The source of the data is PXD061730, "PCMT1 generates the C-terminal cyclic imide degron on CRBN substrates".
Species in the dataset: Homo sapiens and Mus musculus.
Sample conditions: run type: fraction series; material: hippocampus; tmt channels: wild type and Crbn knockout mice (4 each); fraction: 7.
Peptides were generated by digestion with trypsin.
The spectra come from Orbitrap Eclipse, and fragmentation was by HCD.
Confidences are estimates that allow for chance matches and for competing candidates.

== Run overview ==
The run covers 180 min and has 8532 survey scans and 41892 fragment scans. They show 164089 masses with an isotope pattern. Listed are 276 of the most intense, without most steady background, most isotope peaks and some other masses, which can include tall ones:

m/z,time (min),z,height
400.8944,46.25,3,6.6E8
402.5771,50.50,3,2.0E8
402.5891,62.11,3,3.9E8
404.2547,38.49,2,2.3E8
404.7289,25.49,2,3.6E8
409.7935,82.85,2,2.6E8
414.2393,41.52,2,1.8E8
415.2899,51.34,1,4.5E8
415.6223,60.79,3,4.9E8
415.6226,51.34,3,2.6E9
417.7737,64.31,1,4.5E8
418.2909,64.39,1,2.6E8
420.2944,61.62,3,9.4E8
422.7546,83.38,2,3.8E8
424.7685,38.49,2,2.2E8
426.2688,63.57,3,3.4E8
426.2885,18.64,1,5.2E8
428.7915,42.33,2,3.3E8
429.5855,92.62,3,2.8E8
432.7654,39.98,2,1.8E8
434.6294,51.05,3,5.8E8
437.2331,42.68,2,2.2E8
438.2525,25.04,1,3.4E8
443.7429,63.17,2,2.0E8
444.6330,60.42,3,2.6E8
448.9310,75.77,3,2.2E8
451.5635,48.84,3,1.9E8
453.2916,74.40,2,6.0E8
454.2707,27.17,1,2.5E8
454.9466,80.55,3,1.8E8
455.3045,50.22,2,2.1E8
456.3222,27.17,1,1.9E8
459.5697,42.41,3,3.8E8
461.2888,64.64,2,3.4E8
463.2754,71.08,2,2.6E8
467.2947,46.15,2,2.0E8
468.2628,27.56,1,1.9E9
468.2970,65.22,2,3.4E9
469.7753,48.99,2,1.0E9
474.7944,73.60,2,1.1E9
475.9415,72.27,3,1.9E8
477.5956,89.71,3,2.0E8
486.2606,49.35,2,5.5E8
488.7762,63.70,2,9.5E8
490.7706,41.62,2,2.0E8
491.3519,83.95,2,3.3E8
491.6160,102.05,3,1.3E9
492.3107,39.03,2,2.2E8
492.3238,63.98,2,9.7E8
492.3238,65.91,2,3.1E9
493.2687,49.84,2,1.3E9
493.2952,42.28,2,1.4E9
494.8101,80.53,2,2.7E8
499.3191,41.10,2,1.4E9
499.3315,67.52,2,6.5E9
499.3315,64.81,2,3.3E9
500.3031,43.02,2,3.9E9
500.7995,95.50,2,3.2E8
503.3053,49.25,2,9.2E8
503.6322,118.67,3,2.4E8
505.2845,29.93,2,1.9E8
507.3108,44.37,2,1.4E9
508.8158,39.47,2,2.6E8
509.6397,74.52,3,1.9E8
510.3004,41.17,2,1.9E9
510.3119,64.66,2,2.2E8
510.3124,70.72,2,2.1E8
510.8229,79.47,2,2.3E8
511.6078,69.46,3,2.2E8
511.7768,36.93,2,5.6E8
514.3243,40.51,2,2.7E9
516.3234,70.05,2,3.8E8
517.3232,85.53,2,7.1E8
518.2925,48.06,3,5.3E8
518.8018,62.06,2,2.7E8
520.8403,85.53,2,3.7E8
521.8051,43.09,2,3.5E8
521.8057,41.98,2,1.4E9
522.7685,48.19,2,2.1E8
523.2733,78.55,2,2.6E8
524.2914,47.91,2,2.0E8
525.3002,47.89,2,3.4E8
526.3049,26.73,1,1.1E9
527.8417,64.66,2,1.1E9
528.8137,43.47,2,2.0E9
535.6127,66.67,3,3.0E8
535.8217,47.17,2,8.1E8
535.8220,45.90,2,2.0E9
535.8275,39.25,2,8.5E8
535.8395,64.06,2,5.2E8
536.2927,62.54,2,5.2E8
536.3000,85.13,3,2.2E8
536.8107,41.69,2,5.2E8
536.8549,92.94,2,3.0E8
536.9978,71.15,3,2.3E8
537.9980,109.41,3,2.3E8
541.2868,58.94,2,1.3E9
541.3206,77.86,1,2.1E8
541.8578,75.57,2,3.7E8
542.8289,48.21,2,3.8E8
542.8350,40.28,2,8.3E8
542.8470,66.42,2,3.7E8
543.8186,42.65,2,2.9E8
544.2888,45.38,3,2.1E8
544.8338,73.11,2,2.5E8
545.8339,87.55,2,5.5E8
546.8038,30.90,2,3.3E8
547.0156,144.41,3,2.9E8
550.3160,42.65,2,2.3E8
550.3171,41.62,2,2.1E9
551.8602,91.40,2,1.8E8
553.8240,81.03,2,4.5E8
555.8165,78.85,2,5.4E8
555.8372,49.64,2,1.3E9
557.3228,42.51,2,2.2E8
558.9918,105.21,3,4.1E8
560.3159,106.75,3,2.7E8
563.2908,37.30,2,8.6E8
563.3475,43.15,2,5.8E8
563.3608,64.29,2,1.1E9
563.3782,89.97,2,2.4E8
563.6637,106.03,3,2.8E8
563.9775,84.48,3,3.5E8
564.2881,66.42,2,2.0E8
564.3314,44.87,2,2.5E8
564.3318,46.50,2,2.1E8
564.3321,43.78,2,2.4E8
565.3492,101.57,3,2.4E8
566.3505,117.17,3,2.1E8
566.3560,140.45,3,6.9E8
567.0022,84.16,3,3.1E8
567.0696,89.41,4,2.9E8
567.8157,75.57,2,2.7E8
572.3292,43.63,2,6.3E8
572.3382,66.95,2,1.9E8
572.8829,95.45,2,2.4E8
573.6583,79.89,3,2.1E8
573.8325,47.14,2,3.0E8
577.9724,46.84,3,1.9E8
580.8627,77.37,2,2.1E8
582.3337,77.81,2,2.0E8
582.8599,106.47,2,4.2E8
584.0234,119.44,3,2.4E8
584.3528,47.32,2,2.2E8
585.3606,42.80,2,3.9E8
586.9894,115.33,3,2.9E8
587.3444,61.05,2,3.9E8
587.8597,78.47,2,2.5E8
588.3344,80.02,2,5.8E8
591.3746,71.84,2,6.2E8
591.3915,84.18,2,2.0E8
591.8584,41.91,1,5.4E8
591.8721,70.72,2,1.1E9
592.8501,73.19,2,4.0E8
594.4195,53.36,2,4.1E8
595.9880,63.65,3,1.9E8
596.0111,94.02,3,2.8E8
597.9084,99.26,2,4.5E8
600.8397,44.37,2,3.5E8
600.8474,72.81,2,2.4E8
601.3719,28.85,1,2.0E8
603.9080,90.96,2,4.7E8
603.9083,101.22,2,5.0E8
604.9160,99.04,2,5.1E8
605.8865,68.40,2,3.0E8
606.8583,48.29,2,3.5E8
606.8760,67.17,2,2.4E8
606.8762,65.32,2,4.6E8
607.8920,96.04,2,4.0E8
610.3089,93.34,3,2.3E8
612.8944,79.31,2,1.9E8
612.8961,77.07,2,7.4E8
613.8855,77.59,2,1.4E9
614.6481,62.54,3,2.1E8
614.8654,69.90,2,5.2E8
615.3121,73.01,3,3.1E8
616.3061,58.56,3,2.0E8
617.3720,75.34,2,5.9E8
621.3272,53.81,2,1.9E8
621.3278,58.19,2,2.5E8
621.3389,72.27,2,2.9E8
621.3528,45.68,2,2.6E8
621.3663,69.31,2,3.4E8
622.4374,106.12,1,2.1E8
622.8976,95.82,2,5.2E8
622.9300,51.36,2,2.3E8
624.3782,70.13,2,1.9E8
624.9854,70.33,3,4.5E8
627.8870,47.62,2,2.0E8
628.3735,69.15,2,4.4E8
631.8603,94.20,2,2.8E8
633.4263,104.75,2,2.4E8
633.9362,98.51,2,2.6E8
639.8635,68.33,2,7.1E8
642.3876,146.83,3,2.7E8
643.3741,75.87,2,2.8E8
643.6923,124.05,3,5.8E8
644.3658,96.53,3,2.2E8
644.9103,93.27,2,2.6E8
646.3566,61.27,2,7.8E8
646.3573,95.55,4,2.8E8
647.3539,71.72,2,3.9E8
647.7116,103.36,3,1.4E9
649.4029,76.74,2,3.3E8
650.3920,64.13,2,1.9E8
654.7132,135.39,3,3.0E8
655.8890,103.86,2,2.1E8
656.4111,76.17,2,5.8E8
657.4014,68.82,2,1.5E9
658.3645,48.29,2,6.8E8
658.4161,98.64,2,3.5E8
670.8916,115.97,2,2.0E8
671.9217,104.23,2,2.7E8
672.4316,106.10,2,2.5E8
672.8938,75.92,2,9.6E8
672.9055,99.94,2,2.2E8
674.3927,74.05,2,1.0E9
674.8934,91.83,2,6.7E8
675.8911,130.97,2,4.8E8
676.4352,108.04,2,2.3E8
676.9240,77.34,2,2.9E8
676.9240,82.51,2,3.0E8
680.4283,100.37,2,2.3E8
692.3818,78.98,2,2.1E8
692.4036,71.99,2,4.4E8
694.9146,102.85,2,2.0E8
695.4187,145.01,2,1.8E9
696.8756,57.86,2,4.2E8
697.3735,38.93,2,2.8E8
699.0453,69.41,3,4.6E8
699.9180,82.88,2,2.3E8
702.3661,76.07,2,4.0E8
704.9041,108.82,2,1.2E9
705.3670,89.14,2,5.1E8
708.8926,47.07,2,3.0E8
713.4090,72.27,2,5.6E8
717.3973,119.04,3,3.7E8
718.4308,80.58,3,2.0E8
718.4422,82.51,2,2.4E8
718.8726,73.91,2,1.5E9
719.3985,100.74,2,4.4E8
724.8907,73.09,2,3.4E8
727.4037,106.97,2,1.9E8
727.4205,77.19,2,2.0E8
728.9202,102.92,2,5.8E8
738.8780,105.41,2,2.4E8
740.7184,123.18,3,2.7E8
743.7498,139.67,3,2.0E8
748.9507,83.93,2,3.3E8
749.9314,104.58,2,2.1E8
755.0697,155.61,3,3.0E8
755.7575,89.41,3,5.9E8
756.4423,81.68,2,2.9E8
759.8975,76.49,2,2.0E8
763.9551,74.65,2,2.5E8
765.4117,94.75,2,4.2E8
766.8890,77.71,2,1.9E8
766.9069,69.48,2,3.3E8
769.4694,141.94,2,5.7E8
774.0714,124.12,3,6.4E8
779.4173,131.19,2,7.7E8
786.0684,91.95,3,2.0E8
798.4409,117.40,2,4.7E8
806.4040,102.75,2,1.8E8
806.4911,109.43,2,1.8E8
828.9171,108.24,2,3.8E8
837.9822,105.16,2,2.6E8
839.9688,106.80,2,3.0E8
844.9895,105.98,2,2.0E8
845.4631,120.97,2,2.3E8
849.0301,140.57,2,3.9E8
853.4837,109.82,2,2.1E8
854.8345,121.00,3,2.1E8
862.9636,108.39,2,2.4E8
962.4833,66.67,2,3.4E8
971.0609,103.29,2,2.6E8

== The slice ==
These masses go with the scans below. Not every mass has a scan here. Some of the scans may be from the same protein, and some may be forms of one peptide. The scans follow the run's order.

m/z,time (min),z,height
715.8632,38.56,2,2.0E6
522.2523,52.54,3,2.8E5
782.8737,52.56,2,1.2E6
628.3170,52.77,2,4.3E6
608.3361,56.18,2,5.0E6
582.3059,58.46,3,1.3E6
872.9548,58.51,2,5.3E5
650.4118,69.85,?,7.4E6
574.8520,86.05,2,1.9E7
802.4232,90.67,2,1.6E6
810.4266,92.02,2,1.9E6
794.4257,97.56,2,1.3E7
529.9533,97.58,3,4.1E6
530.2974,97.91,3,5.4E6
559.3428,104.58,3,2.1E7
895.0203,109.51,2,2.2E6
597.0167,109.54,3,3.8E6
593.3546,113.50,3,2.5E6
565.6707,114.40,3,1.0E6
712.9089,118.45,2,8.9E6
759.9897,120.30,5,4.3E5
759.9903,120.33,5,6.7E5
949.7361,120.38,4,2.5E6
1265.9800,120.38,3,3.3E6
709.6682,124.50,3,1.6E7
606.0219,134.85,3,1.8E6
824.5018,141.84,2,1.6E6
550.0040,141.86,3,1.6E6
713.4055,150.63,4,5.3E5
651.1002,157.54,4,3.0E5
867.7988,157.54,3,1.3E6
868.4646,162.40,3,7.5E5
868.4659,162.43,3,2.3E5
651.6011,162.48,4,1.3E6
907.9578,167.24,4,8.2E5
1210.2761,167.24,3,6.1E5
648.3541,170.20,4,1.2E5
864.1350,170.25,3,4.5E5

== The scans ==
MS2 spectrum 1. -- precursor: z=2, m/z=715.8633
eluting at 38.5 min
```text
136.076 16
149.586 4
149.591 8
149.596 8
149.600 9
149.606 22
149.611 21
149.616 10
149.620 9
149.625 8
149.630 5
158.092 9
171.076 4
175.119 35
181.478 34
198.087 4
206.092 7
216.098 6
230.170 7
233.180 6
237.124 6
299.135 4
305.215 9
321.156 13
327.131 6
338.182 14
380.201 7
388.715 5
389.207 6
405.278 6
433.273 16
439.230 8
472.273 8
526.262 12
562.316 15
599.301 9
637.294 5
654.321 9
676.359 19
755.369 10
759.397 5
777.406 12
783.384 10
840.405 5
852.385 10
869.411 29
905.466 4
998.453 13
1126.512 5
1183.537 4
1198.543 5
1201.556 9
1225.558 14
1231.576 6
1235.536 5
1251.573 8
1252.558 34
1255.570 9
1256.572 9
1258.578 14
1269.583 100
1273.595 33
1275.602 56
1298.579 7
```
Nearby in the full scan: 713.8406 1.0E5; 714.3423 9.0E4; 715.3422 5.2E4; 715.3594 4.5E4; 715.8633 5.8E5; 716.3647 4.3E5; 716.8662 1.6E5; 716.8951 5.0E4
Ion assignments: 175.119 [y1 +R]; 338.182 [y2 +Y]; 439.230 [y3 +T]; 526.262 [y4 +S]; 654.321 [y5 +Q]; 755.369 [y6 +T]; 869.411 [y7 +N]; 998.453 [y8 +E]; 433.273 [b1 +(tmtpro)-Q]; 562.316 [b2 +E]; 676.359 [b3 +N]; 777.406 [b4 +T]; 905.466 [b5 +Q]; 158.092 [y1-NH3]; 321.156 [y2-NH3]; 637.294 [y5-NH3]; 852.385 [y7-NH3]; 759.397 [b4-H2O]; 405.278 [a1]; 136.076 [immonium Y]; 305.215 [intact tag]
Ranked matches:
1. (tmtpro)-QENTQSTYR (very high, 99%)

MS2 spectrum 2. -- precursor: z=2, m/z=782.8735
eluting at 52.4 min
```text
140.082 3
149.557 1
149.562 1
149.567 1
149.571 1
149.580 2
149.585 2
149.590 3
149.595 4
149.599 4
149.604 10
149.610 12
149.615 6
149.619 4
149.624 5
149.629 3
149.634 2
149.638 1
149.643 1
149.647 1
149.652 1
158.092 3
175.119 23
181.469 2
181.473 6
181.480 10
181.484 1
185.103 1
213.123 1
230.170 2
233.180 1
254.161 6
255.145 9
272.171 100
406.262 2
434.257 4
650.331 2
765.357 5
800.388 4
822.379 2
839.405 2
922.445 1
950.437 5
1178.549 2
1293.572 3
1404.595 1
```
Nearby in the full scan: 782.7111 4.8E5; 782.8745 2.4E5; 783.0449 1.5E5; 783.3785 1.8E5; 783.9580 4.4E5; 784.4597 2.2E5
Ion assignments: 175.119 [y1 +R]; 272.171 [y2 +P]; 800.388 [y7]; 434.257 [b1 +(tmtpro)-E]; 650.331 [b3 +SE]; 765.357 [b4 +D]; 822.379 [b5 +G]; 950.437 [b6 +Q]; 1178.549 [b8 +ID]; 1293.572 [b9 +D]; 158.092 [y1-NH3]; 254.161 [y2-H2O]; 255.145 [y2-NH3]; 406.262 [a1]; 922.445 [a6]
Ranked matches:
1. (tmtpro)-ESEDGQIDDPR (very high, 99%)

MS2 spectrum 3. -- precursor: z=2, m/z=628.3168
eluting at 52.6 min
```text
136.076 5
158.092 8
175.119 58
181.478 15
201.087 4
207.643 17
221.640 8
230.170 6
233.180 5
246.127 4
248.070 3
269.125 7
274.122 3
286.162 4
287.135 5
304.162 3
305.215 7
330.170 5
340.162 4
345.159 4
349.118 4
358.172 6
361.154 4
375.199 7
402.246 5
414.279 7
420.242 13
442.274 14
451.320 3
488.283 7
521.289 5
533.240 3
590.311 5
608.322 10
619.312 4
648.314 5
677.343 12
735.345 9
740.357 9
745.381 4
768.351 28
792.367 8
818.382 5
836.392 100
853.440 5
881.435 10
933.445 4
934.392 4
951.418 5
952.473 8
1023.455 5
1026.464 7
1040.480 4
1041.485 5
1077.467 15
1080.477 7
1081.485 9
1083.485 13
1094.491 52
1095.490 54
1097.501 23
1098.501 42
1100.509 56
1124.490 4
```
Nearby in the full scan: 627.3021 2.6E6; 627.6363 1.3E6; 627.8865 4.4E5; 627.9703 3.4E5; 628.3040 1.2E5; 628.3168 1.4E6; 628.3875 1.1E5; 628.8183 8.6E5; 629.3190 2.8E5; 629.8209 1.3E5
Ion assignments: 175.119 [y1 +R]; 304.162 [y2 +E]; 375.199 [y3 +A]; 488.283 [y4 +L]; 648.314 [y5 +C(cam)]; 735.345 [y6 +S]; 836.392 [y7 +T]; 420.242 [b1 +(tmtpro)-D]; 521.289 [b2 +T]; 608.322 [b3 +S]; 768.351 [b4 +C(cam)]; 881.435 [b5 +L]; 952.473 [b6 +A]; 158.092 [y1-NH3]; 287.135 [y2-NH3]; 358.172 [y3-NH3]; 818.382 [y7-H2O]; 590.311 [b3-H2O]; 740.357 [a4]; 853.440 [a5]; 619.312 [precursor-H2O++]; 345.159 [int C(cam)LA]; 349.118 [int TSC(cam)]; 361.154 [int SC(cam)L]; 305.215 [intact tag]
Ranked matches:
1. (tmtpro)-DTSC(cam)LAER (very high, 99%)

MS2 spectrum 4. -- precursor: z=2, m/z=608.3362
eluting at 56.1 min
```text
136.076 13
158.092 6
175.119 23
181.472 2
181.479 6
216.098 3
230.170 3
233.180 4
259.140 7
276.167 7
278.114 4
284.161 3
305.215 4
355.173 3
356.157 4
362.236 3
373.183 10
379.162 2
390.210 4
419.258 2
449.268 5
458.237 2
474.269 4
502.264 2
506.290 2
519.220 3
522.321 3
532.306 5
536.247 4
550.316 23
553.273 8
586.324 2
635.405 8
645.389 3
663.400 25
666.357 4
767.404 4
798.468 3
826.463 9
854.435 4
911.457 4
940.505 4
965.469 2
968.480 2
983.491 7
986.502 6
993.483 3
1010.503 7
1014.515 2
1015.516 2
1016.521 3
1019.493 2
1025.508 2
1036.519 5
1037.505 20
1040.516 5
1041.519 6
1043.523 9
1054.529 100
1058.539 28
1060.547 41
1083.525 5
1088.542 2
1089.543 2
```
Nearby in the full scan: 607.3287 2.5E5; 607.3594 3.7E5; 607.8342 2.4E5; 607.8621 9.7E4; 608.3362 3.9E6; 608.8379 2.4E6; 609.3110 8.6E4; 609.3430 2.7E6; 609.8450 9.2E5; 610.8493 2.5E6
Ion assignments: 175.119 [y1 +R]; 276.167 [y2 +T]; 390.210 [y3 +N]; 553.273 [y4 +Y]; 666.357 [y5 +I]; 767.404 [y6 +T]; 854.435 [y7 +S]; 362.236 [b1 +(tmtpro)-G]; 449.268 [b2 +S]; 550.316 [b3 +T]; 663.400 [b4 +I]; 826.463 [b5 +Y]; 940.505 [b6 +N]; 158.092 [y1-NH3]; 259.140 [y2-NH3]; 373.183 [y3-NH3]; 536.247 [y4-NH3]; 532.306 [b3-H2O]; 645.389 [b4-H2O]; 522.321 [a3]; 635.405 [a4]; 798.468 [a5]; 379.162 [int YNT]; 136.076 [immonium Y]; 305.215 [intact tag]
Ranked matches:
1. (tmtpro)-GSTIYNTR (very high, 99%)

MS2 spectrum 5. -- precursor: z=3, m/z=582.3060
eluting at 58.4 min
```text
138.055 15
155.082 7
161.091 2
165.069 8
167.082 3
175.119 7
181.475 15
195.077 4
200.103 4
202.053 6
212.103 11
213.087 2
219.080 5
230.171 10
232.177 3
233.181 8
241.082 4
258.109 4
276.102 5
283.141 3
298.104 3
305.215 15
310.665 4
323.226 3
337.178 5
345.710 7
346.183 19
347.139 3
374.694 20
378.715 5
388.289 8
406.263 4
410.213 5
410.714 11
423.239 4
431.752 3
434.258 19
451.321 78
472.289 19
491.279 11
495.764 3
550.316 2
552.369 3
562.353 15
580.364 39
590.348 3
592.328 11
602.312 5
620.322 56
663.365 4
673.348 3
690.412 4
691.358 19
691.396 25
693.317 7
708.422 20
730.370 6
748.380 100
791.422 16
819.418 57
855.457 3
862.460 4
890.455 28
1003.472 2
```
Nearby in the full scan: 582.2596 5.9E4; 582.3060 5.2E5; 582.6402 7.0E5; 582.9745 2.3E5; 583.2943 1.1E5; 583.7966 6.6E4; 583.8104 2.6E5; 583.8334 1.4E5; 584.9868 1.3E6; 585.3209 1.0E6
Ion assignments: 451.321 [y1 +K(tmtpro)]; 580.364 [y2 +E]; 708.422 [y3 +Q]; 855.457 [y4 +M(ox)]; 434.258 [b1 +(tmtpro)-E]; 491.279 [b2 +G]; 620.322 [b3 +E]; 691.358 [b4 +A]; 748.380 [b5 +G]; 819.418 [b6 +A]; 890.455 [b7 +A]; 562.353 [y2-H2O]; 690.412 [y3-H2O]; 691.396 [y3-NH3]; 345.710 [y3-H2O++]; 602.312 [b3-H2O]; 673.348 [b4-H2O]; 730.370 [b5-H2O]; 406.263 [a1]; 592.328 [a3]; 663.365 [a4]; 791.422 [a6]; 862.460 [a7]; 200.103 [int AGA]; 219.080 [int AM(ox)]; 258.109 [int QE]; 276.102 [int M(ox)Q]; 347.139 [int AM(ox)Q]; 305.215 [intact tag]
Ranked matches:
1. (tmtpro)-EGEAGAAM(ox)QEK(tmtpro) (very high, 99%)

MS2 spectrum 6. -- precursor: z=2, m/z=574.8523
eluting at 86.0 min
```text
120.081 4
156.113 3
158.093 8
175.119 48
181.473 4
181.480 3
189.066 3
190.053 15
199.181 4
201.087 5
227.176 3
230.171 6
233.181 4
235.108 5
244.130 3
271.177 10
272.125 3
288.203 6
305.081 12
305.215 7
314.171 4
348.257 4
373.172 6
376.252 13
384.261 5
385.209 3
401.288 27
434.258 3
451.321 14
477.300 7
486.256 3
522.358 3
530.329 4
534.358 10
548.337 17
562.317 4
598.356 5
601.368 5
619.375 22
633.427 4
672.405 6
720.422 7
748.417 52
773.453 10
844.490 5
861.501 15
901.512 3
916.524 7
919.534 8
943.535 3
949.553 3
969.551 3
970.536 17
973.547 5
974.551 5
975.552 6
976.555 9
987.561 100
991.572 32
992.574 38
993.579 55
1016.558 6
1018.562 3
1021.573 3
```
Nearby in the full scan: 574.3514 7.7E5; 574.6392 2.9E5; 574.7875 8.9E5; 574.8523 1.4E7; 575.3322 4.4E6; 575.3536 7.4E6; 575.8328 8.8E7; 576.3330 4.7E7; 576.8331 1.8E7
Ion assignments: 175.119 [y1 +R]; 288.203 [y2 +L]; 401.288 [y3 +L]; 530.329 [y4 +E]; 601.368 [y5 +A]; 672.405 [y6 +A]; 773.453 [y7 +T]; 376.252 [b1 +(tmtpro)-A]; 477.300 [b2 +T]; 548.337 [b3 +A]; 619.375 [b4 +A]; 748.417 [b5 +E]; 861.501 [b6 +L]; 158.093 [y1-NH3]; 271.177 [y2-NH3]; 384.261 [y3-NH3]; 348.257 [a1]; 720.422 [a5]; 244.130 [int TAA]; 272.125 [int AAE]; 314.171 [int AEL]; 373.172 [int TAAE]; 385.209 [int AAEL]; 305.215 [intact tag]
Ranked matches:
1. (tmtpro)-ATAAELLR (very high, 99%)

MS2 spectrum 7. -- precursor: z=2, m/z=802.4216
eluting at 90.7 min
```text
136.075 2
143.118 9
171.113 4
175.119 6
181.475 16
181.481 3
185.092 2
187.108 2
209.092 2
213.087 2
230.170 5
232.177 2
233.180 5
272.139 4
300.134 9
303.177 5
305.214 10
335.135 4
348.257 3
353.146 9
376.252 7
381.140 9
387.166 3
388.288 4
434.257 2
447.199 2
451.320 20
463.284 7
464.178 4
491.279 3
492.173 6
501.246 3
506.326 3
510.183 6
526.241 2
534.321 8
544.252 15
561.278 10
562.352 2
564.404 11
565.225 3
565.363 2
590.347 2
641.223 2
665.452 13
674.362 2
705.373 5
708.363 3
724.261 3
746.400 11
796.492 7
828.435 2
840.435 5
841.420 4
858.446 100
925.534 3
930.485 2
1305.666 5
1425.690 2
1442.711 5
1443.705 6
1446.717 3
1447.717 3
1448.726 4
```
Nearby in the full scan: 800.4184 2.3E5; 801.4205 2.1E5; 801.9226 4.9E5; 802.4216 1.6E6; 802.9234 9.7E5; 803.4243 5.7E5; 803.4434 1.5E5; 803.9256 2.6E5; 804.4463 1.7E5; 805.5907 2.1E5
Ion assignments: 175.119 [y1 +R]; 561.278 [y4 +PW(ox)S]; 674.362 [y5 +I]; 858.446 [y7 +PS]; 376.252 [b1 +(tmtpro)-A]; 463.284 [b2 +S]; 534.321 [b3 +A]; 746.400 [b5 +PD]; 930.485 [b7 +PS]; 447.199 [y3-NH3]; 544.252 [y4-NH3]; 840.435 [y7-H2O]; 841.420 [y7-NH3]; 348.257 [a1]; 506.326 [a3]; 185.092 [int PS]; 213.087 [int PD]; 272.139 [int PW(ox)-CO]; 300.134 [int PW(ox)]; 387.166 [int PW(ox)S]; 305.214 [intact tag]
Ranked matches:
1. (tmtpro)-ASAPDPSIPW(ox)SR (moderate, 75%)

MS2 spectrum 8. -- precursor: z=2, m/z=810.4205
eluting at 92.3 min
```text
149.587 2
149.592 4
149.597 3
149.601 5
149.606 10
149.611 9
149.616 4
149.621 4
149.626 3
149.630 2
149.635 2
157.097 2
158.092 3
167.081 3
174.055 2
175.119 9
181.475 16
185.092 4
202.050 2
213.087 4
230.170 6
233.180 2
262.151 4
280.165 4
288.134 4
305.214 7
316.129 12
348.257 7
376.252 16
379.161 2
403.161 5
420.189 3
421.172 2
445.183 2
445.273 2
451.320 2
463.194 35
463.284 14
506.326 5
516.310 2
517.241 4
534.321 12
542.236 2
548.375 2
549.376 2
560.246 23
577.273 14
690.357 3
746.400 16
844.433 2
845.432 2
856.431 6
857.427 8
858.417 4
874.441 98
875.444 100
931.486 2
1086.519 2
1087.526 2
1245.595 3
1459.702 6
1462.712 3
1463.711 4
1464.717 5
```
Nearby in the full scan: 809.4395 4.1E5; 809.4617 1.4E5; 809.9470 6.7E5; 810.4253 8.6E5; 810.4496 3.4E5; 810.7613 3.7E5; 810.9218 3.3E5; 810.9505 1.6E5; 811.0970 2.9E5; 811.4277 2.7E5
Ion assignments: 175.119 [y1 +R]; 262.151 [y2 +S]; 577.273 [y4 +PW(diox)]; 690.357 [y5 +I]; 874.441 [y7 +PS]; 1086.519 [y9 +PD]; 376.252 [b1 +(tmtpro)-A]; 463.284 [b2 +S]; 534.321 [b3 +A]; 746.400 [b5 +PD]; 158.092 [y1-NH3]; 463.194 [y3-NH3]; 560.246 [y4-NH3]; 856.431 [y7-H2O]; 445.273 [b2-H2O]; 516.310 [b3-H2O]; 348.257 [a1]; 506.326 [a3]; 157.097 [int PS-CO]; 167.081 [int PS-H2O]; 185.092 [int PS]; 213.087 [int PD]; 288.134 [int PW(diox)-CO]; 316.129 [int PW(diox)]; 403.161 [int PW(diox)S]; 305.214 [intact tag]; 875.444 [y7 isotope]
Ranked matches:
1. (tmtpro)-ASAPDPSIPW(diox)SR (high, 90%)

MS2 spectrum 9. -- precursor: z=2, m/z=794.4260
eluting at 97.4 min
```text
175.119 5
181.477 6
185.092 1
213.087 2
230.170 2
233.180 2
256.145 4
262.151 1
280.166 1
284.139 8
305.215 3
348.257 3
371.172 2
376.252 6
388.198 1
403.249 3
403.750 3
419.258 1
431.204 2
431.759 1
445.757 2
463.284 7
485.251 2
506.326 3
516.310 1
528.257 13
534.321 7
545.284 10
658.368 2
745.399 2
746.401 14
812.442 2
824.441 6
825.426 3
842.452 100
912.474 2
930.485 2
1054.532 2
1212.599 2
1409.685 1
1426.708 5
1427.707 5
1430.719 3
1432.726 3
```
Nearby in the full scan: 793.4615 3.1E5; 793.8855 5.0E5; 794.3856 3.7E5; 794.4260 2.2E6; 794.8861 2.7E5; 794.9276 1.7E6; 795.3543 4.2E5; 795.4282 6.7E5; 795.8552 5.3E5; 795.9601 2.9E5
Compared with scan 8, this peptide measures about 31.99 Da lighter. Recurring here: scan 8's b1, b2, b3, b5, y1 and y2. Moved by the same mass: scan 8's y4 to 545.284, y5 to 658.368, y7 to 842.452, y9 to 1054.532.
Ion assignments: 175.119 [y1 +R]; 262.151 [y2 +S]; 545.284 [y4 +PW]; 658.368 [y5 +I]; 745.399 [y6 +S]; 842.452 [y7 +P]; 1054.532 [y9 +PD]; 1212.599 [y11 +SA]; 376.252 [b1 +(tmtpro)-A]; 463.284 [b2 +S]; 534.321 [b3 +A]; 746.401 [b5 +PD]; 930.485 [b7 +PS]; 431.204 [y3-NH3]; 528.257 [y4-NH3]; 824.441 [y7-H2O]; 825.426 [y7-NH3]; 516.310 [b3-H2O]; 912.474 [b7-H2O]; 348.257 [a1]; 506.326 [a3]; 185.092 [int PS]; 213.087 [int PD]; 256.145 [int PW-CO]; 284.139 [int PW]; 371.172 [int PWS]; 305.215 [intact tag]
Ranked matches:
1. (tmtpro)-ASAPDPSIPWSR (very high, 99%)

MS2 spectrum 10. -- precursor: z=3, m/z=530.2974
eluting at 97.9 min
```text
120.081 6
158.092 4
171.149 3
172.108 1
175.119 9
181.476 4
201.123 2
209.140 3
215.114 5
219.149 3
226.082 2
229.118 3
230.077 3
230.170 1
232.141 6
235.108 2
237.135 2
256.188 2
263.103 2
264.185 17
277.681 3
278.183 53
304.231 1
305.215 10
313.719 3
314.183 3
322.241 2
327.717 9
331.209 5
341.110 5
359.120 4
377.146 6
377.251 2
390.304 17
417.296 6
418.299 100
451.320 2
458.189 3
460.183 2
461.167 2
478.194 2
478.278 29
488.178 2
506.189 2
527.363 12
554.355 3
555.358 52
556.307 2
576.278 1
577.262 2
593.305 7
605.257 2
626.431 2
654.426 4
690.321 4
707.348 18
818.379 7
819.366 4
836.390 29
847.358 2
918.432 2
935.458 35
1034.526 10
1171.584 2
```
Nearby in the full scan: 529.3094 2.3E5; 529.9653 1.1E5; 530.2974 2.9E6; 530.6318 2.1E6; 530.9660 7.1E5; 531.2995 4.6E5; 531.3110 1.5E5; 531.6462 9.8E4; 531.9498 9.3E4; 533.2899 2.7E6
Ion assignments: 175.119 [y1 +R]; 232.141 [y2 +G]; 331.209 [y3 +V]; 478.278 [y4 +F]; 593.305 [y5 +D]; 707.348 [y6 +N]; 836.390 [y7 +E]; 935.458 [y8 +V]; 1034.526 [y9 +V]; 1171.584 [y10 +H]; 418.299 [b1 +(tmtpro)-L]; 555.358 [b2 +H]; 278.183 [b2++]; 654.426 [b3 +V]; 327.717 [b3++]; 377.251 [b4++ +V]; 556.307 [b7++ +END]; 158.092 [y1-NH3]; 215.114 [y2-NH3]; 314.183 [y3-NH3]; 576.278 [y5-NH3]; 690.321 [y6-NH3]; 818.379 [y7-H2O]; 819.366 [y7-NH3]; 918.432 [y8-NH3]; 390.304 [a1]; 527.363 [a2]; 626.431 [a3]; 201.123 [int VE-CO]; 209.140 [int HV-CO]; 229.118 [int VE]; 230.077 [int ND]; 235.108 [int DF-CO]; 237.135 [int HV]; 263.103 [int DF]; 341.110 [int END-H2O]; 359.120 [int END]; 377.146 [int NDF]; 458.189 [int VEND]; 506.189 [int ENDF]; 120.081 [immonium F]; 305.215 [intact tag]
Ranked matches:
1. (tmtpro)-LHVVENDFVGR (very high, 99%)

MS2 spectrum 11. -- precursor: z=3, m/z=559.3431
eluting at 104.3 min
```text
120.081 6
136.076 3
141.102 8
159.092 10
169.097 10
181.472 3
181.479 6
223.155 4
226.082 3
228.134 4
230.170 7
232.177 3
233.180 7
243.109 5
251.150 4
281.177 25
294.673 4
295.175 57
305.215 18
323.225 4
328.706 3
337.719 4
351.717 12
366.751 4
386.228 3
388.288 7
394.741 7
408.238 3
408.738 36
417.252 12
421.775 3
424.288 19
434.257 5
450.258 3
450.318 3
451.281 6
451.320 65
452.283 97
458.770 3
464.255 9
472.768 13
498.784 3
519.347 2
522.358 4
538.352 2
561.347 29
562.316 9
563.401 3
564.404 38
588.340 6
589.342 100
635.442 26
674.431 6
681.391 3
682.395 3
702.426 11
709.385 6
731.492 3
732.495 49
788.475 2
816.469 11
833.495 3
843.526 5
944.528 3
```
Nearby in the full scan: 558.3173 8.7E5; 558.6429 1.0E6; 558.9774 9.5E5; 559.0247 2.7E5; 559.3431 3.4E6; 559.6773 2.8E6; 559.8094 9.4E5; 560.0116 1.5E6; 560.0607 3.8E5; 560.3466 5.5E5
Ion assignments: 451.320 [y1 +K(tmtpro)]; 564.404 [y2 +L]; 635.442 [y3 +A]; 732.495 [y4 +P]; 366.751 [y4++]; 452.283 [b1 +(tmtpro)-F]; 589.342 [b2 +H]; 295.175 [b2++]; 702.426 [b3 +I]; 351.717 [b3++]; 816.469 [b4 +N]; 408.738 [b4++]; 944.528 [b5 +Q]; 472.768 [b5++]; 843.526 [y5-NH3]; 464.255 [b5-NH3++]; 424.288 [a1]; 561.347 [a2]; 674.431 [a3]; 788.475 [a4]; 141.102 [int PA-CO]; 169.097 [int PA]; 223.155 [int HI-CO]; 228.134 [int IN]; 243.109 [int NQ]; 251.150 [int HI]; 120.081 [immonium F]; 305.215 [intact tag]
Ranked matches:
1. (tmtpro)-FHINQPALK(tmtpro) (very high, 99%)

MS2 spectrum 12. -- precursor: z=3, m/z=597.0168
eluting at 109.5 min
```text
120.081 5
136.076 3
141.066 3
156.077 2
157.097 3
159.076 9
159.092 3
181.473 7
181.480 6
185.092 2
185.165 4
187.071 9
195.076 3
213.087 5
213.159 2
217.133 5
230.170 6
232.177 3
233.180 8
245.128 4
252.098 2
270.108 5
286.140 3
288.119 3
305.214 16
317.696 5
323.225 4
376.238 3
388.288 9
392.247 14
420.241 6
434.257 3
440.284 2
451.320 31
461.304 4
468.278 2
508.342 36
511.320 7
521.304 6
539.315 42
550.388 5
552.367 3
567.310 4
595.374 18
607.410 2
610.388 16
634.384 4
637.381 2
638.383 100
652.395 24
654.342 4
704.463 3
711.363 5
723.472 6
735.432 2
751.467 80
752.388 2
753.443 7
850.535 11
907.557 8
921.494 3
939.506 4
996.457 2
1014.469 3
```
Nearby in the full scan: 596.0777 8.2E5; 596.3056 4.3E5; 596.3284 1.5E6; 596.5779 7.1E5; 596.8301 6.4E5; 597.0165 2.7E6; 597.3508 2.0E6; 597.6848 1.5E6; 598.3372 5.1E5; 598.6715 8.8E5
Ion assignments: 451.320 [y1 +K(tmtpro)]; 508.342 [y2 +G]; 595.374 [y3 +S]; 652.395 [y4 +G]; 753.443 [y5 +T]; 939.506 [y7 +GE]; 392.247 [b1 +(tmtpro)-S]; 539.315 [b2 +F]; 638.383 [b3 +V]; 751.467 [b4 +L]; 850.535 [b5 +V]; 907.557 [b6 +G]; 634.384 [y4-H2O]; 317.696 [y4-H2O++]; 735.432 [y5-H2O]; 921.494 [y7-H2O]; 521.304 [b2-H2O]; 511.320 [a2]; 610.388 [a3]; 723.472 [a4]; 141.066 [int TG-H2O]; 157.097 [int VG]; 159.076 [int TG]; 185.165 [int VL-CO]; 187.071 [int GE]; 213.159 [int VL]; 270.108 [int GET-H2O]; 286.140 [int VGE]; 288.119 [int GET]; 120.081 [immonium F]; 305.214 [intact tag]
Ranked matches:
1. (tmtpro)-SFVLVGETGSGK(tmtpro) (very high, 99%)

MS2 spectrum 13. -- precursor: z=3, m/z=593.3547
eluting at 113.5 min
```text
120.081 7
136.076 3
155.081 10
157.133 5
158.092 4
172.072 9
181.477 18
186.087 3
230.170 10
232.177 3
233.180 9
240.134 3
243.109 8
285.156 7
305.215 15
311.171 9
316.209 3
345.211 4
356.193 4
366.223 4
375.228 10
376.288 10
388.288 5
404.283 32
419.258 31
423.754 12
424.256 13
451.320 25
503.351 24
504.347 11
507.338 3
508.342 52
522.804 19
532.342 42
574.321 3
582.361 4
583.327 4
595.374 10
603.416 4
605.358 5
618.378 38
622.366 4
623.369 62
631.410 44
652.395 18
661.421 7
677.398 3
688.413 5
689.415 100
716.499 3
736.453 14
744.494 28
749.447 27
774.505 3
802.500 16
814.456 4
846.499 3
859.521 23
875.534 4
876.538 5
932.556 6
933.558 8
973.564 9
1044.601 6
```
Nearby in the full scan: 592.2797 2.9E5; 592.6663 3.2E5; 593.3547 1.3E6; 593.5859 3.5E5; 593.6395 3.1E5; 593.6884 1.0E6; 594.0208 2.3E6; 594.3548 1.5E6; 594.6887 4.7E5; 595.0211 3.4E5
Ion assignments: 451.320 [y1 +K(tmtpro)]; 508.342 [y2 +G]; 595.374 [y3 +S]; 652.395 [y4 +G]; 749.447 [y5 +P]; 375.228 [y5++]; 846.499 [y6 +P]; 423.754 [y6++]; 574.321 [y9++ +LMG]; 419.258 [b1 +(tmtpro)-N]; 532.342 [b2 +I]; 631.410 [b3 +V]; 744.494 [b4 +L]; 875.534 [b5 +M]; 932.556 [b6 +G]; 366.223 [y5-H2O++]; 504.347 [a2]; 603.416 [a3]; 716.499 [a4]; 305.215 [intact tag]
Ranked matches:
1. (tmtpro)-NIVLMGPPGSGK(tmtpro) (very high, 99%)
Apparently also in the isolation window: (tmtpro)-VVDALGNAIDGK(tmtpro), charge 3, m/z 594.02; its peaks: 503.351 [b2]; 618.378 [b3]; 623.369 [y3]; 689.415 [b4]; 736.453 [y4]; 802.500 [b5]; 859.521 [b6]; 973.564 [b7]; 1044.601 [b8]

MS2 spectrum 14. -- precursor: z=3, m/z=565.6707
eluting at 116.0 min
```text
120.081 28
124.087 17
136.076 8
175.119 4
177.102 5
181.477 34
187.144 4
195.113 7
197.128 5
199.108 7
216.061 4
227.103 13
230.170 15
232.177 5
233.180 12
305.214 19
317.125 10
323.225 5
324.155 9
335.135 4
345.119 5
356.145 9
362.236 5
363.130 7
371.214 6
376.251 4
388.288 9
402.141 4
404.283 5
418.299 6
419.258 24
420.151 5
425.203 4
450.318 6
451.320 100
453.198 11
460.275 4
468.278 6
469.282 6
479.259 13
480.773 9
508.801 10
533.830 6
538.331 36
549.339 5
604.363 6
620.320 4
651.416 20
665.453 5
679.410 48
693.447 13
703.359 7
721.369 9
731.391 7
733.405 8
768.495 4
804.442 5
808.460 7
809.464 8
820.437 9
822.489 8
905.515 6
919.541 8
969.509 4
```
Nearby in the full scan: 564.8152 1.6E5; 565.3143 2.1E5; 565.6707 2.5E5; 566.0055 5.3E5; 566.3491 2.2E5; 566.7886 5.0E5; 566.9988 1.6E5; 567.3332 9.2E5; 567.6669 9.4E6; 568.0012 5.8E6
Ion assignments: 451.320 [y1 +K(tmtpro)]; 693.447 [y3 +EI]; 822.489 [y4 +E]; 919.541 [y5 +P]; 460.275 [y5++]; 508.801 [y6++ +P]; 362.236 [b1 +(tmtpro)-G]; 419.258 [b2 +G]; 679.410 [b4 +FL]; 538.331 [a3]; 651.416 [a4]; 195.113 [int PP]; 199.108 [int PE-CO]; 227.103 [int PE]; 324.155 [int PPE]; 356.145 [int PEE]; 453.198 [int PPEE]; 120.081 [immonium F]; 305.214 [intact tag]
Ranked matches:
1. (tmtpro)-GGFLPPEEIK(tmtpro) (very high, 99%)

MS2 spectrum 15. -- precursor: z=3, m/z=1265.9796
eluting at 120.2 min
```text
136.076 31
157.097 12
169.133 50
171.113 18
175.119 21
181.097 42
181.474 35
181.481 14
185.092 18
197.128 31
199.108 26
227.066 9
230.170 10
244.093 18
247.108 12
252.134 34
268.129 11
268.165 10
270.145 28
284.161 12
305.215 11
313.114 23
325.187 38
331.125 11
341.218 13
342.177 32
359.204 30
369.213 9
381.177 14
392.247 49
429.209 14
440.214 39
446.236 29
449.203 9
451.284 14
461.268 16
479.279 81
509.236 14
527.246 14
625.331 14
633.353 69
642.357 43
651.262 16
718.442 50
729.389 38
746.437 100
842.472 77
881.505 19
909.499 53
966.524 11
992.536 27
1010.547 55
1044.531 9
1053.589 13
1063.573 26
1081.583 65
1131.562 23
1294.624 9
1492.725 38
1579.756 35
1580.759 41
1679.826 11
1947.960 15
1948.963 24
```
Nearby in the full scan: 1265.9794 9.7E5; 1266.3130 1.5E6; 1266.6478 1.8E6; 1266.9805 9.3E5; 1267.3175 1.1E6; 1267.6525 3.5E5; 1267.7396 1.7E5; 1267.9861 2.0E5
Ion assignments: 175.119 [y1 +R]; 359.204 [y3 +PS]; 446.236 [y4 +S]; 642.357 [y6 +PV]; 729.389 [y7 +S]; 842.472 [y8 +I]; 1044.531 [y10 +SD]; 1131.562 [y11 +S]; 1294.624 [y12 +Y]; 1492.725 [y14 +PT]; 1579.756 [y15 +S]; 1947.960 [y19]; 392.247 [b1 +(tmtpro)-S]; 479.279 [b2 +S]; 633.353 [b4 +PG]; 746.437 [b5 +L]; 909.499 [b6 +Y]; 1010.547 [b7 +T]; 1081.583 [b8 +A]; 342.177 [y3-NH3]; 429.209 [y4-NH3]; 625.331 [y6-NH3]; 461.268 [b2-H2O]; 992.536 [b7-H2O]; 1063.573 [b8-H2O]; 451.284 [a2]; 718.442 [a5]; 881.505 [a6]; 1053.589 [a8]; 157.097 [int SP-CO]; 169.133 [int PV-CO]; 171.113 [int GL]; 181.097 [int PT-H2O]; 185.092 [int SP]; 197.128 [int PV]; 199.108 [int PT]; 244.093 [int QD]; 252.134 [int TAP-H2O]; 268.165 [int PGL]; 270.145 [int TAP]; 284.161 [int VSP]; 313.114 [int QDS-H2O]; 325.187 [int PVQ]; 331.125 [int QDS]; 369.213 [int TAPV]; 440.214 [int PVQD]; 449.203 [int SPTY]; 527.246 [int PVQDS]; 651.262 [int PTYSSD]; 136.076 [immonium Y]; 305.215 [intact tag]; 1580.759 [y15 isotope]; 1948.963 [y19 isotope]
Ranked matches:
1. (tmtpro)-SSPGLYTAPVQDSLQPTAVSPTYSSDISPVSPSR (very high, 99%)

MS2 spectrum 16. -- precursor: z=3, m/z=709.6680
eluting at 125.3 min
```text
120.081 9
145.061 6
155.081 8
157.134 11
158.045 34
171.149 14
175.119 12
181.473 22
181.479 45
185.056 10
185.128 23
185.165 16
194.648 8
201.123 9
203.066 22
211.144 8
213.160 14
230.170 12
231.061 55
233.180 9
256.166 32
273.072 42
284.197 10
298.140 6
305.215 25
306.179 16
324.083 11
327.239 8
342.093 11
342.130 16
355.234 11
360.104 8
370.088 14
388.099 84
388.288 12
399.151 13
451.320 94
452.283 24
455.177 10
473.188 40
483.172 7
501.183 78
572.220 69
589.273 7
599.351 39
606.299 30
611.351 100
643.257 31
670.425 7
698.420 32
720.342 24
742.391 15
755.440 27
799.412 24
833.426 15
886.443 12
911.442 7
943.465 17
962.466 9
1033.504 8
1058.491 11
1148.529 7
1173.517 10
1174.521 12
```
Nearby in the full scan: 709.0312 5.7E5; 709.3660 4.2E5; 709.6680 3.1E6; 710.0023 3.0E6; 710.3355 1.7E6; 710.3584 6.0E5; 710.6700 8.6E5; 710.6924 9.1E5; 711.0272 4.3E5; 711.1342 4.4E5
Ion assignments: none
Ranked matches: no peptide assigned

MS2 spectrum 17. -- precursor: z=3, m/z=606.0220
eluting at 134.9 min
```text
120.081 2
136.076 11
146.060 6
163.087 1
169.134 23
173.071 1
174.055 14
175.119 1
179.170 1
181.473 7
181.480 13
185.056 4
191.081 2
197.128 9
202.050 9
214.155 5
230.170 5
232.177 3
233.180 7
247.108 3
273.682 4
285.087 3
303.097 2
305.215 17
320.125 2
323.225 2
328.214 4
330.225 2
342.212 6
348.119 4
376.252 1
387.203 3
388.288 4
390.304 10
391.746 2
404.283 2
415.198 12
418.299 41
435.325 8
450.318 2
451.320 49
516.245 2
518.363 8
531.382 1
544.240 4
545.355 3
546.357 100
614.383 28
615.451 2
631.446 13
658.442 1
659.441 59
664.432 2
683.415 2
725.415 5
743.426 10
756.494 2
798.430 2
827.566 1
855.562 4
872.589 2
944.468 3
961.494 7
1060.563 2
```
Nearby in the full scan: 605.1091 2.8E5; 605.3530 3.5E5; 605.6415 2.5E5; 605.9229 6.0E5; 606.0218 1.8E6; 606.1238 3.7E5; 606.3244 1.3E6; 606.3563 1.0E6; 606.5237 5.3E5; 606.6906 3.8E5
Ion assignments: 451.320 [y1 +K(tmtpro)]; 614.383 [y2 +Y]; 743.426 [y3 +E]; 961.494 [y4 +W(diox)]; 1060.563 [y5 +V]; 418.299 [b1 +(tmtpro)-L]; 546.357 [b2 +Q]; 659.441 [b3 +L]; 756.494 [b4 +P]; 855.562 [b5 +V]; 725.415 [y3-H2O]; 944.468 [y4-NH3]; 390.304 [a1]; 518.363 [a2]; 631.446 [a3]; 827.566 [a5]; 169.134 [int PV-CO]; 197.128 [int PV]; 320.125 [int W(diox)E-CO]; 348.119 [int W(diox)E]; 415.198 [int PVW(diox)]; 544.240 [int PVW(diox)E]; 136.076 [immonium Y]; 305.215 [intact tag]
Ranked matches:
1. (tmtpro)-LQLPVW(diox)EYK(tmtpro) (high, 90%)

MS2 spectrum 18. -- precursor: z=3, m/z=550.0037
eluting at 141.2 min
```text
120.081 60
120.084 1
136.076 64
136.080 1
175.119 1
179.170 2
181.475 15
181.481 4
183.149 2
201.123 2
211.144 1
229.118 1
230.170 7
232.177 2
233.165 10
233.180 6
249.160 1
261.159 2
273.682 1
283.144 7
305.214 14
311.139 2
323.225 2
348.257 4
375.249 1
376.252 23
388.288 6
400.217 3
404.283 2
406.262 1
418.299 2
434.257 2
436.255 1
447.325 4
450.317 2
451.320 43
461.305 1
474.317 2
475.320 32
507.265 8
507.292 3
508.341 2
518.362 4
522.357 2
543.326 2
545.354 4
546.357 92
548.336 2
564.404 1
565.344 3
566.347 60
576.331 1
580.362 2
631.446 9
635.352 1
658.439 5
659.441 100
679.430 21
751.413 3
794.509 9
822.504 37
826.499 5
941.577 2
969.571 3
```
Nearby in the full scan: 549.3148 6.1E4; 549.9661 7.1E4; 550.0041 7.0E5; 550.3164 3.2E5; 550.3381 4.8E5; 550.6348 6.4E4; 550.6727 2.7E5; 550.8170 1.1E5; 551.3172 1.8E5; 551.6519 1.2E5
Ion assignments: 451.320 [y1 +K(tmtpro)]; 566.347 [y2 +D]; 679.430 [y3 +I]; 826.499 [y4 +F]; 376.252 [b1 +(tmtpro)-A]; 475.320 [b2 +V]; 546.357 [b3 +A]; 659.441 [b4 +L]; 822.504 [b5 +Y]; 969.571 [b6 +F]; 548.336 [y2-H2O]; 348.257 [a1]; 447.325 [a2]; 518.362 [a3]; 631.446 [a4]; 794.509 [a5]; 941.577 [a6]; 201.123 [int ID-CO]; 229.118 [int ID]; 233.165 [int FI-CO]; 261.159 [int FI]; 283.144 [int YF-CO]; 311.139 [int YF]; 120.081 [immonium F]; 136.076 [immonium Y]; 305.214 [intact tag]
Ranked matches:
1. (tmtpro)-AVALYFIDK(tmtpro) (very high, 99%)

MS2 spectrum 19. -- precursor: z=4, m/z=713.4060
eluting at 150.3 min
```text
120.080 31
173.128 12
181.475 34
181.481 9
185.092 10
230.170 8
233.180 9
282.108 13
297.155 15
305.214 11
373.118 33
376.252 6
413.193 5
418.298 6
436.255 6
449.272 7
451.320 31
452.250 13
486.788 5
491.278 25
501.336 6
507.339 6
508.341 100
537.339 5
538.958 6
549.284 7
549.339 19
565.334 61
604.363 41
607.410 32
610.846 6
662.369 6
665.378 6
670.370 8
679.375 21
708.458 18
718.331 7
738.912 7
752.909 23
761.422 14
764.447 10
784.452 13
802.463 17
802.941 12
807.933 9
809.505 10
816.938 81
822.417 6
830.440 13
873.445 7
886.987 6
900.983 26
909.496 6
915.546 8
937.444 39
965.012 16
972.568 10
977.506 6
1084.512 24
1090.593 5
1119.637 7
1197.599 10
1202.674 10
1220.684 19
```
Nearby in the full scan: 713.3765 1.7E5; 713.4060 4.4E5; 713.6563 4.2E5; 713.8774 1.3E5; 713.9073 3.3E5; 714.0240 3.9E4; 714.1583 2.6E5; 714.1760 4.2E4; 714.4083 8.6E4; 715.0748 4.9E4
Ion assignments: 451.320 [y1 +K(tmtpro)]; 508.341 [y2 +G]; 607.410 [y3 +V]; 708.458 [y4 +T]; 809.505 [y5 +T]; 376.252 [b1 +(tmtpro)-A]; 491.278 [b2 +D]; 604.363 [b3 +L]; 802.463 [b5 +PT]; 915.546 [b6 +L]; 972.568 [b7 +G]; 1119.637 [b8 +F]; 1220.684 [b9 +T]; 679.375 [b10++ +H]; 752.909 [b11++ +F]; 816.938 [b12++ +Q]; 900.983 [b14++ +PA]; 965.012 [b15++ +Q]; 784.452 [b5-H2O]; 1202.674 [b9-H2O]; 670.370 [b10-H2O++]; 807.933 [b12-H2O++]; 297.155 [int QPA]; 413.193 [int HFQ]; 120.080 [immonium F]; 305.214 [intact tag]
Ranked matches:
1. (tmtpro)-ADLPTLGFTHFQPAQLTTVGK(tmtpro) (very high, 99%)

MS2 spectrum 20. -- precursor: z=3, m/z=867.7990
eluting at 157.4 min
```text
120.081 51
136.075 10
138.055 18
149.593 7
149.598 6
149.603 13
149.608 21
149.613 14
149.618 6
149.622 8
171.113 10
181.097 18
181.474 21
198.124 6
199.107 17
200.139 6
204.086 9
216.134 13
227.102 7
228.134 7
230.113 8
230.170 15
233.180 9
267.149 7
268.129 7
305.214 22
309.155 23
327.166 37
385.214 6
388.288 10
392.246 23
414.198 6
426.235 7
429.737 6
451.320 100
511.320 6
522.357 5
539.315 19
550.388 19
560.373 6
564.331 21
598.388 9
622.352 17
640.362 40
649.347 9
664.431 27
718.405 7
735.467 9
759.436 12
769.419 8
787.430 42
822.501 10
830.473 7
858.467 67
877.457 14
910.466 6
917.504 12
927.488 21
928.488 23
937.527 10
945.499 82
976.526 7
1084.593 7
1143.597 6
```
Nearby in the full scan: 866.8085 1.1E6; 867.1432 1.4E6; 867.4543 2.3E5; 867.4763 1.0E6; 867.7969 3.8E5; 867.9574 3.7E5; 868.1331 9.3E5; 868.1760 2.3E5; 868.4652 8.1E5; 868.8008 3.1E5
Ion assignments: 451.320 [y1 +K(tmtpro)]; 550.388 [y2 +V]; 664.431 [y3 +N]; 735.467 [y4 +A]; 822.501 [y5 +S]; 937.527 [y6 +D]; 1084.593 [y7 +F]; 392.246 [b1 +(tmtpro)-S]; 539.315 [b2 +F]; 640.362 [b3 +T]; 787.430 [b4 +F]; 858.467 [b5 +A]; 945.499 [b6 +S]; 1143.597 [b8 +PT]; 622.352 [b3-H2O]; 769.419 [b4-H2O]; 927.488 [b6-H2O]; 511.320 [a2]; 759.436 [a4]; 830.473 [a5]; 917.504 [a6]; 171.113 [int PT-CO]; 181.097 [int PT-H2O]; 199.107 [int PT]; 200.139 [int QV-CO]; 228.134 [int QV]; 230.113 [int TQ]; 309.155 [int PTQ-H2O]; 327.166 [int PTQ]; 414.198 [int SPTQ]; 426.235 [int PTQV]; 120.081 [immonium F]; 305.214 [intact tag]; 928.488 [b6-H2O isotope]
Ranked matches:
1. (tmtpro)-SFTFASPTQVFFDSANVK(tmtpro) (very high, 99%)

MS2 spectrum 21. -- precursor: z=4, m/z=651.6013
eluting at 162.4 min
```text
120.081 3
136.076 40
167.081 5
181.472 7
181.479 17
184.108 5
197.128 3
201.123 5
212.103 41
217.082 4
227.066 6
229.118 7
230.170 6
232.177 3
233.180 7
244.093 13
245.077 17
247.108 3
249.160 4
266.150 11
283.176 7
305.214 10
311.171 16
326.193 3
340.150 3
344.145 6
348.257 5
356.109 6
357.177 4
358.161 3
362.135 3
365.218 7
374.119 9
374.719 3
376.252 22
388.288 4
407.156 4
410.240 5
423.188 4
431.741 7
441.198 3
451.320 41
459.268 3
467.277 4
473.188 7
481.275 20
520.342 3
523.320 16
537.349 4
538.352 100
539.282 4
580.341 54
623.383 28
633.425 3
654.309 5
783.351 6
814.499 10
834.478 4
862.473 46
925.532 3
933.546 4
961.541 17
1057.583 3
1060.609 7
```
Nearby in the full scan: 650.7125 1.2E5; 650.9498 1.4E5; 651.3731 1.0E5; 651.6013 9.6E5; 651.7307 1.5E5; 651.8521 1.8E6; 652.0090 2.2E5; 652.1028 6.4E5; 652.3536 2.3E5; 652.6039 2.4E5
Ion assignments: 451.320 [y1 +K(tmtpro)]; 538.352 [y2 +S]; 814.499 [y4 +YL]; 1057.583 [y6 +DQ]; 376.252 [b1 +(tmtpro)-A]; 523.320 [b2 +F]; 580.341 [b3 +G]; 862.473 [b6 +APN]; 961.541 [b7 +V]; 1060.609 [b8 +V]; 520.342 [y2-H2O]; 633.425 [y3-H2O]; 925.532 [y5-NH3]; 348.257 [a1]; 834.478 [a6]; 933.546 [a7]; 184.108 [int PN-CO]; 201.123 [int LS]; 212.103 [int PN]; 217.082 [int ED-CO]; 227.066 [int ED-H2O]; 229.118 [int VE]; 244.093 [int DQ]; 245.077 [int ED]; 311.171 [int PNV]; 340.150 [int DEI-H2O]; 344.145 [int VED]; 356.109 [int EDE-H2O]; 357.177 [int IDQ]; 358.161 [int DEI]; 374.119 [int EDE]; 407.156 [int DQY]; 410.240 [int PNVV]; 473.188 [int VEDE]; 539.282 [int PNVVE]; 654.309 [int PNVVED]; 120.081 [immonium F]; 136.076 [immonium Y]; 305.214 [intact tag]
Ranked matches:
1. (tmtpro)-AFGAPNVVEDEIDQYLSK(tmtpro) (very high, 99%)

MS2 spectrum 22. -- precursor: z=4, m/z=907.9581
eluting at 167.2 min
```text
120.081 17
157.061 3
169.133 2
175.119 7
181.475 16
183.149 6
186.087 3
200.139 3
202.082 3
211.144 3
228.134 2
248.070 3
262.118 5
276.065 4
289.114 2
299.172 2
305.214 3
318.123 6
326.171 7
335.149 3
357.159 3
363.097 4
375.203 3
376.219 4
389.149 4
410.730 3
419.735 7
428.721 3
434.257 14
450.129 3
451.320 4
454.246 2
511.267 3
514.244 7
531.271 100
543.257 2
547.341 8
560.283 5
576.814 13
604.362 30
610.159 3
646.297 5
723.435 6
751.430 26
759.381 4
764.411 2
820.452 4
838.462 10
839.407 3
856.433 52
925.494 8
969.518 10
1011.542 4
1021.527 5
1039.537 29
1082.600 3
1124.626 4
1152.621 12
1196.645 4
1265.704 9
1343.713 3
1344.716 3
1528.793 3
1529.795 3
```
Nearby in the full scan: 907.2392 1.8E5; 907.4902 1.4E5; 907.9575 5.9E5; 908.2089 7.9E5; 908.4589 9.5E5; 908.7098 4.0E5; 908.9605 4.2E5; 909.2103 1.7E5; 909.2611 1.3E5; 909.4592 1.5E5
Ion assignments: 175.119 [y1 +R]; 335.149 [y2 +C(cam)]; 531.271 [y4 +PV]; 646.297 [y5 +D]; 759.381 [y6 +L]; 856.433 [y7 +P]; 428.721 [y7++]; 969.518 [y8 +L]; 1082.600 [y9 +L]; 1196.645 [y10 +N]; 1343.713 [y11 +F]; 1528.793 [y13 +GQ]; 434.257 [b1 +(tmtpro)-E]; 547.341 [b2 +L]; 604.362 [b3 +G]; 751.430 [b4 +F]; 838.462 [b5 +S]; 925.494 [b6 +S]; 1039.537 [b7 +N]; 1152.621 [b8 +L]; 1265.704 [b9 +L]; 318.123 [y2-NH3]; 514.244 [y4-NH3]; 839.407 [y7-NH3]; 820.452 [b5-H2O]; 1021.527 [b7-H2O]; 723.435 [a4]; 1011.542 [a7]; 1124.626 [a8]; 183.149 [int LP-CO]; 186.087 [int GQ]; 200.139 [int NL-CO]; 202.082 [int SN]; 211.144 [int LP]; 228.134 [int NL]; 248.070 [int C(cam)S]; 262.118 [int FN]; 276.065 [int C(cam)D]; 289.114 [int SSN]; 299.172 [int LGQ]; 326.171 [int PLD]; 357.159 [int PVC(cam)]; 363.097 [int SC(cam)D]; 375.203 [int FNL]; 389.149 [int C(cam)DL]; 450.129 [int SSC(cam)D]; 120.081 [immonium F]; 305.214 [intact tag]; 1344.716 [y11 isotope]; 1529.795 [y13 isotope]
Ranked matches:
1. (tmtpro)-ELGFSSNLLC(cam)SSC(cam)DLLGQFNLLPLDPVC(cam)R (very high, 99%)

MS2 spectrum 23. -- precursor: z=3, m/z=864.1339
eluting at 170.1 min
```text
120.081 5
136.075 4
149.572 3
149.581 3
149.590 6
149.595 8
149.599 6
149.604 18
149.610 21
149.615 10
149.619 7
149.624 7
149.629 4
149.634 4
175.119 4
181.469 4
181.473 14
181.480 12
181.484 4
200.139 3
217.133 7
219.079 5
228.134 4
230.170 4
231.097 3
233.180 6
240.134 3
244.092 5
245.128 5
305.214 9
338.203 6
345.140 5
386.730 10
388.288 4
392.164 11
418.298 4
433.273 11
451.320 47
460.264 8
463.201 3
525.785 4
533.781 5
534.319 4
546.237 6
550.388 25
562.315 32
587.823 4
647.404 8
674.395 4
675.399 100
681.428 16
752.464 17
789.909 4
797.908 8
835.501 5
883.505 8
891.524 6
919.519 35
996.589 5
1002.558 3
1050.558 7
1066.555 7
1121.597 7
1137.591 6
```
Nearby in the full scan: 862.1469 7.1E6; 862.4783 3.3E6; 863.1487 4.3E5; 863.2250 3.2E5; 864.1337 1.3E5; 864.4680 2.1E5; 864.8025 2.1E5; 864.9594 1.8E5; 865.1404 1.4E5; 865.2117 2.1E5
Ion assignments: 451.320 [y1 +K(tmtpro)]; 550.388 [y2 +V]; 681.428 [y3 +M]; 752.464 [y4 +A]; 883.505 [y5 +M]; 996.589 [y6 +I]; 433.273 [b1 +(tmtpro)-Q]; 562.315 [b2 +E]; 675.399 [b3 +L]; 919.519 [b5 +PF]; 1066.555 [b6 +M(ox)]; 1137.591 [b7 +A]; 1002.558 [b6-CH4SO]; 534.319 [a2]; 647.404 [a3]; 891.524 [a5]; 200.139 [int NI-CO]; 217.133 [int PF-CO]; 219.079 [int M(ox)A]; 228.134 [int NI]; 231.097 [int TE]; 244.092 [int EN]; 245.128 [int PF]; 345.140 [int TEN]; 392.164 [int PFM(ox)]; 463.201 [int PFM(ox)A]; 120.081 [immonium F]; 305.214 [intact tag]
Ranked matches:
1. (tmtpro)-QELPFM(ox)ATENIIMAMVK(tmtpro) (very high, 99%)

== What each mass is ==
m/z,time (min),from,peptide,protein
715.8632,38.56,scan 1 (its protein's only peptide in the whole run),(tmtpro)-QENTQSTYR,Tenm1 (rests on one peptide)
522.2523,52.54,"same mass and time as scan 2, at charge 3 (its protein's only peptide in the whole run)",(tmtpro)-ESEDGQIDDPR,Jcad (rests on one peptide)
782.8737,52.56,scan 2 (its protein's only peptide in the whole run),(tmtpro)-ESEDGQIDDPR,Jcad (rests on one peptide)
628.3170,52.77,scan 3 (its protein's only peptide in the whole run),(tmtpro)-DTSC(cam)LAER,Cnpy3 (rests on one peptide)
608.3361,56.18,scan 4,(tmtpro)-GSTIYNTR,Gfm1
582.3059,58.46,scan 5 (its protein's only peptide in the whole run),(tmtpro)-EGEAGAAM(ox)QEK(tmtpro),Tspyl4 (rests on one peptide)
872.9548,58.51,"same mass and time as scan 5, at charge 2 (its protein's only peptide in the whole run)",(tmtpro)-EGEAGAAM(ox)QEK(tmtpro),Tspyl4 (rests on one peptide)
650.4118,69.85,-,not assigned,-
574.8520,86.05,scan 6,(tmtpro)-ATAAELLR,Rdh14
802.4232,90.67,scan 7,(tmtpro)-ASAPDPSIPW(ox)SR (uncertain),"Gpr158, if the peptide is right"
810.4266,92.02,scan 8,(tmtpro)-ASAPDPSIPW(diox)SR,Gpr158
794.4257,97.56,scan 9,(tmtpro)-ASAPDPSIPWSR,Gpr158
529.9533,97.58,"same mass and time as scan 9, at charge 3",(tmtpro)-ASAPDPSIPWSR,Gpr158
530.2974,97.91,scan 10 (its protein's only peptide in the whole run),(tmtpro)-LHVVENDFVGR,Pkp2 (rests on one peptide)
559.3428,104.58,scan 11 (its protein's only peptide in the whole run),(tmtpro)-FHINQPALK(tmtpro),Atad1 (rests on one peptide)
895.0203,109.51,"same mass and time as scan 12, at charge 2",(tmtpro)-SFVLVGETGSGK(tmtpro),Dhx15
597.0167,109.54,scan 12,(tmtpro)-SFVLVGETGSGK(tmtpro),Dhx15
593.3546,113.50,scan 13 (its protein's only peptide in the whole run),(tmtpro)-NIVLMGPPGSGK(tmtpro),Thnsl1 (rests on one peptide)
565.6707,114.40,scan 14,(tmtpro)-GGFLPPEEIK(tmtpro),Xrn2
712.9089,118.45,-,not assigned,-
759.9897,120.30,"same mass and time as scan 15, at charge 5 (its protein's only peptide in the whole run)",(tmtpro)-SSPGLYTAPVQDSLQPTAVSPTYSSDISPVSPSR,Synpo (rests on one peptide)
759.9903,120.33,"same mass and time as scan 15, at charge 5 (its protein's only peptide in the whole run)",(tmtpro)-SSPGLYTAPVQDSLQPTAVSPTYSSDISPVSPSR,Synpo (rests on one peptide)
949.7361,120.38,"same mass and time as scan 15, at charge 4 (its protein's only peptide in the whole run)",(tmtpro)-SSPGLYTAPVQDSLQPTAVSPTYSSDISPVSPSR,Synpo (rests on one peptide)
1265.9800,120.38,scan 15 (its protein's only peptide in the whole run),(tmtpro)-SSPGLYTAPVQDSLQPTAVSPTYSSDISPVSPSR,Synpo (rests on one peptide)
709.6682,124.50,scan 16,not assigned,-
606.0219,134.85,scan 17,(tmtpro)-LQLPVW(diox)EYK(tmtpro),Dhx15
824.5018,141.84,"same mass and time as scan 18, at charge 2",(tmtpro)-AVALYFIDK(tmtpro),Top1 (or a close relative)
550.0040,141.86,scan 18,(tmtpro)-AVALYFIDK(tmtpro),Top1 (or a close relative)
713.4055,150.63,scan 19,(tmtpro)-ADLPTLGFTHFQPAQLTTVGK(tmtpro),Adsl
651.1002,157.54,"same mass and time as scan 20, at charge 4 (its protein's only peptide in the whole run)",(tmtpro)-SFTFASPTQVFFDSANVK(tmtpro),Atp5f1d (rests on one peptide)
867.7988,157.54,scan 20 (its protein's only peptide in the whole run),(tmtpro)-SFTFASPTQVFFDSANVK(tmtpro),Atp5f1d (rests on one peptide)
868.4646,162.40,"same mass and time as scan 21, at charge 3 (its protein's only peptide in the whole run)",(tmtpro)-AFGAPNVVEDEIDQYLSK(tmtpro),Nploc4 (rests on one peptide)
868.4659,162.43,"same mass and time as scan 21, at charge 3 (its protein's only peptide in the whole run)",(tmtpro)-AFGAPNVVEDEIDQYLSK(tmtpro),Nploc4 (rests on one peptide)
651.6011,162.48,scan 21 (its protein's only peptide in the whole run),(tmtpro)-AFGAPNVVEDEIDQYLSK(tmtpro),Nploc4 (rests on one peptide)
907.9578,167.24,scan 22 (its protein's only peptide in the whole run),(tmtpro)-ELGFSSNLLC(cam)SSC(cam)DLLGQFNLLPLDPVC(cam)R,Selenof (rests on one peptide)
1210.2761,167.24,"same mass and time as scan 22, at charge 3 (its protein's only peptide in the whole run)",(tmtpro)-ELGFSSNLLC(cam)SSC(cam)DLLGQFNLLPLDPVC(cam)R,Selenof (rests on one peptide)
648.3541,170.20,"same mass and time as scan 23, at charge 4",(tmtpro)-QELPFM(ox)ATENIIMAMVK(tmtpro),Adsl
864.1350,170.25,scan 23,(tmtpro)-QELPFM(ox)ATENIIMAMVK(tmtpro),Adsl

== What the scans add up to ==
- Scans 12 and 17: 2 peptides of ATP-dependent RNA helicase DHX15 (Dhx15, O35286). These scans cover residues 135-143 and 155-166 of its 795 residues.
- Scans 19 and 23: 2 peptides of Adenylosuccinate lyase (Adsl, P54822). These scans cover residues 150-170 and 375-391 of its 484 residues.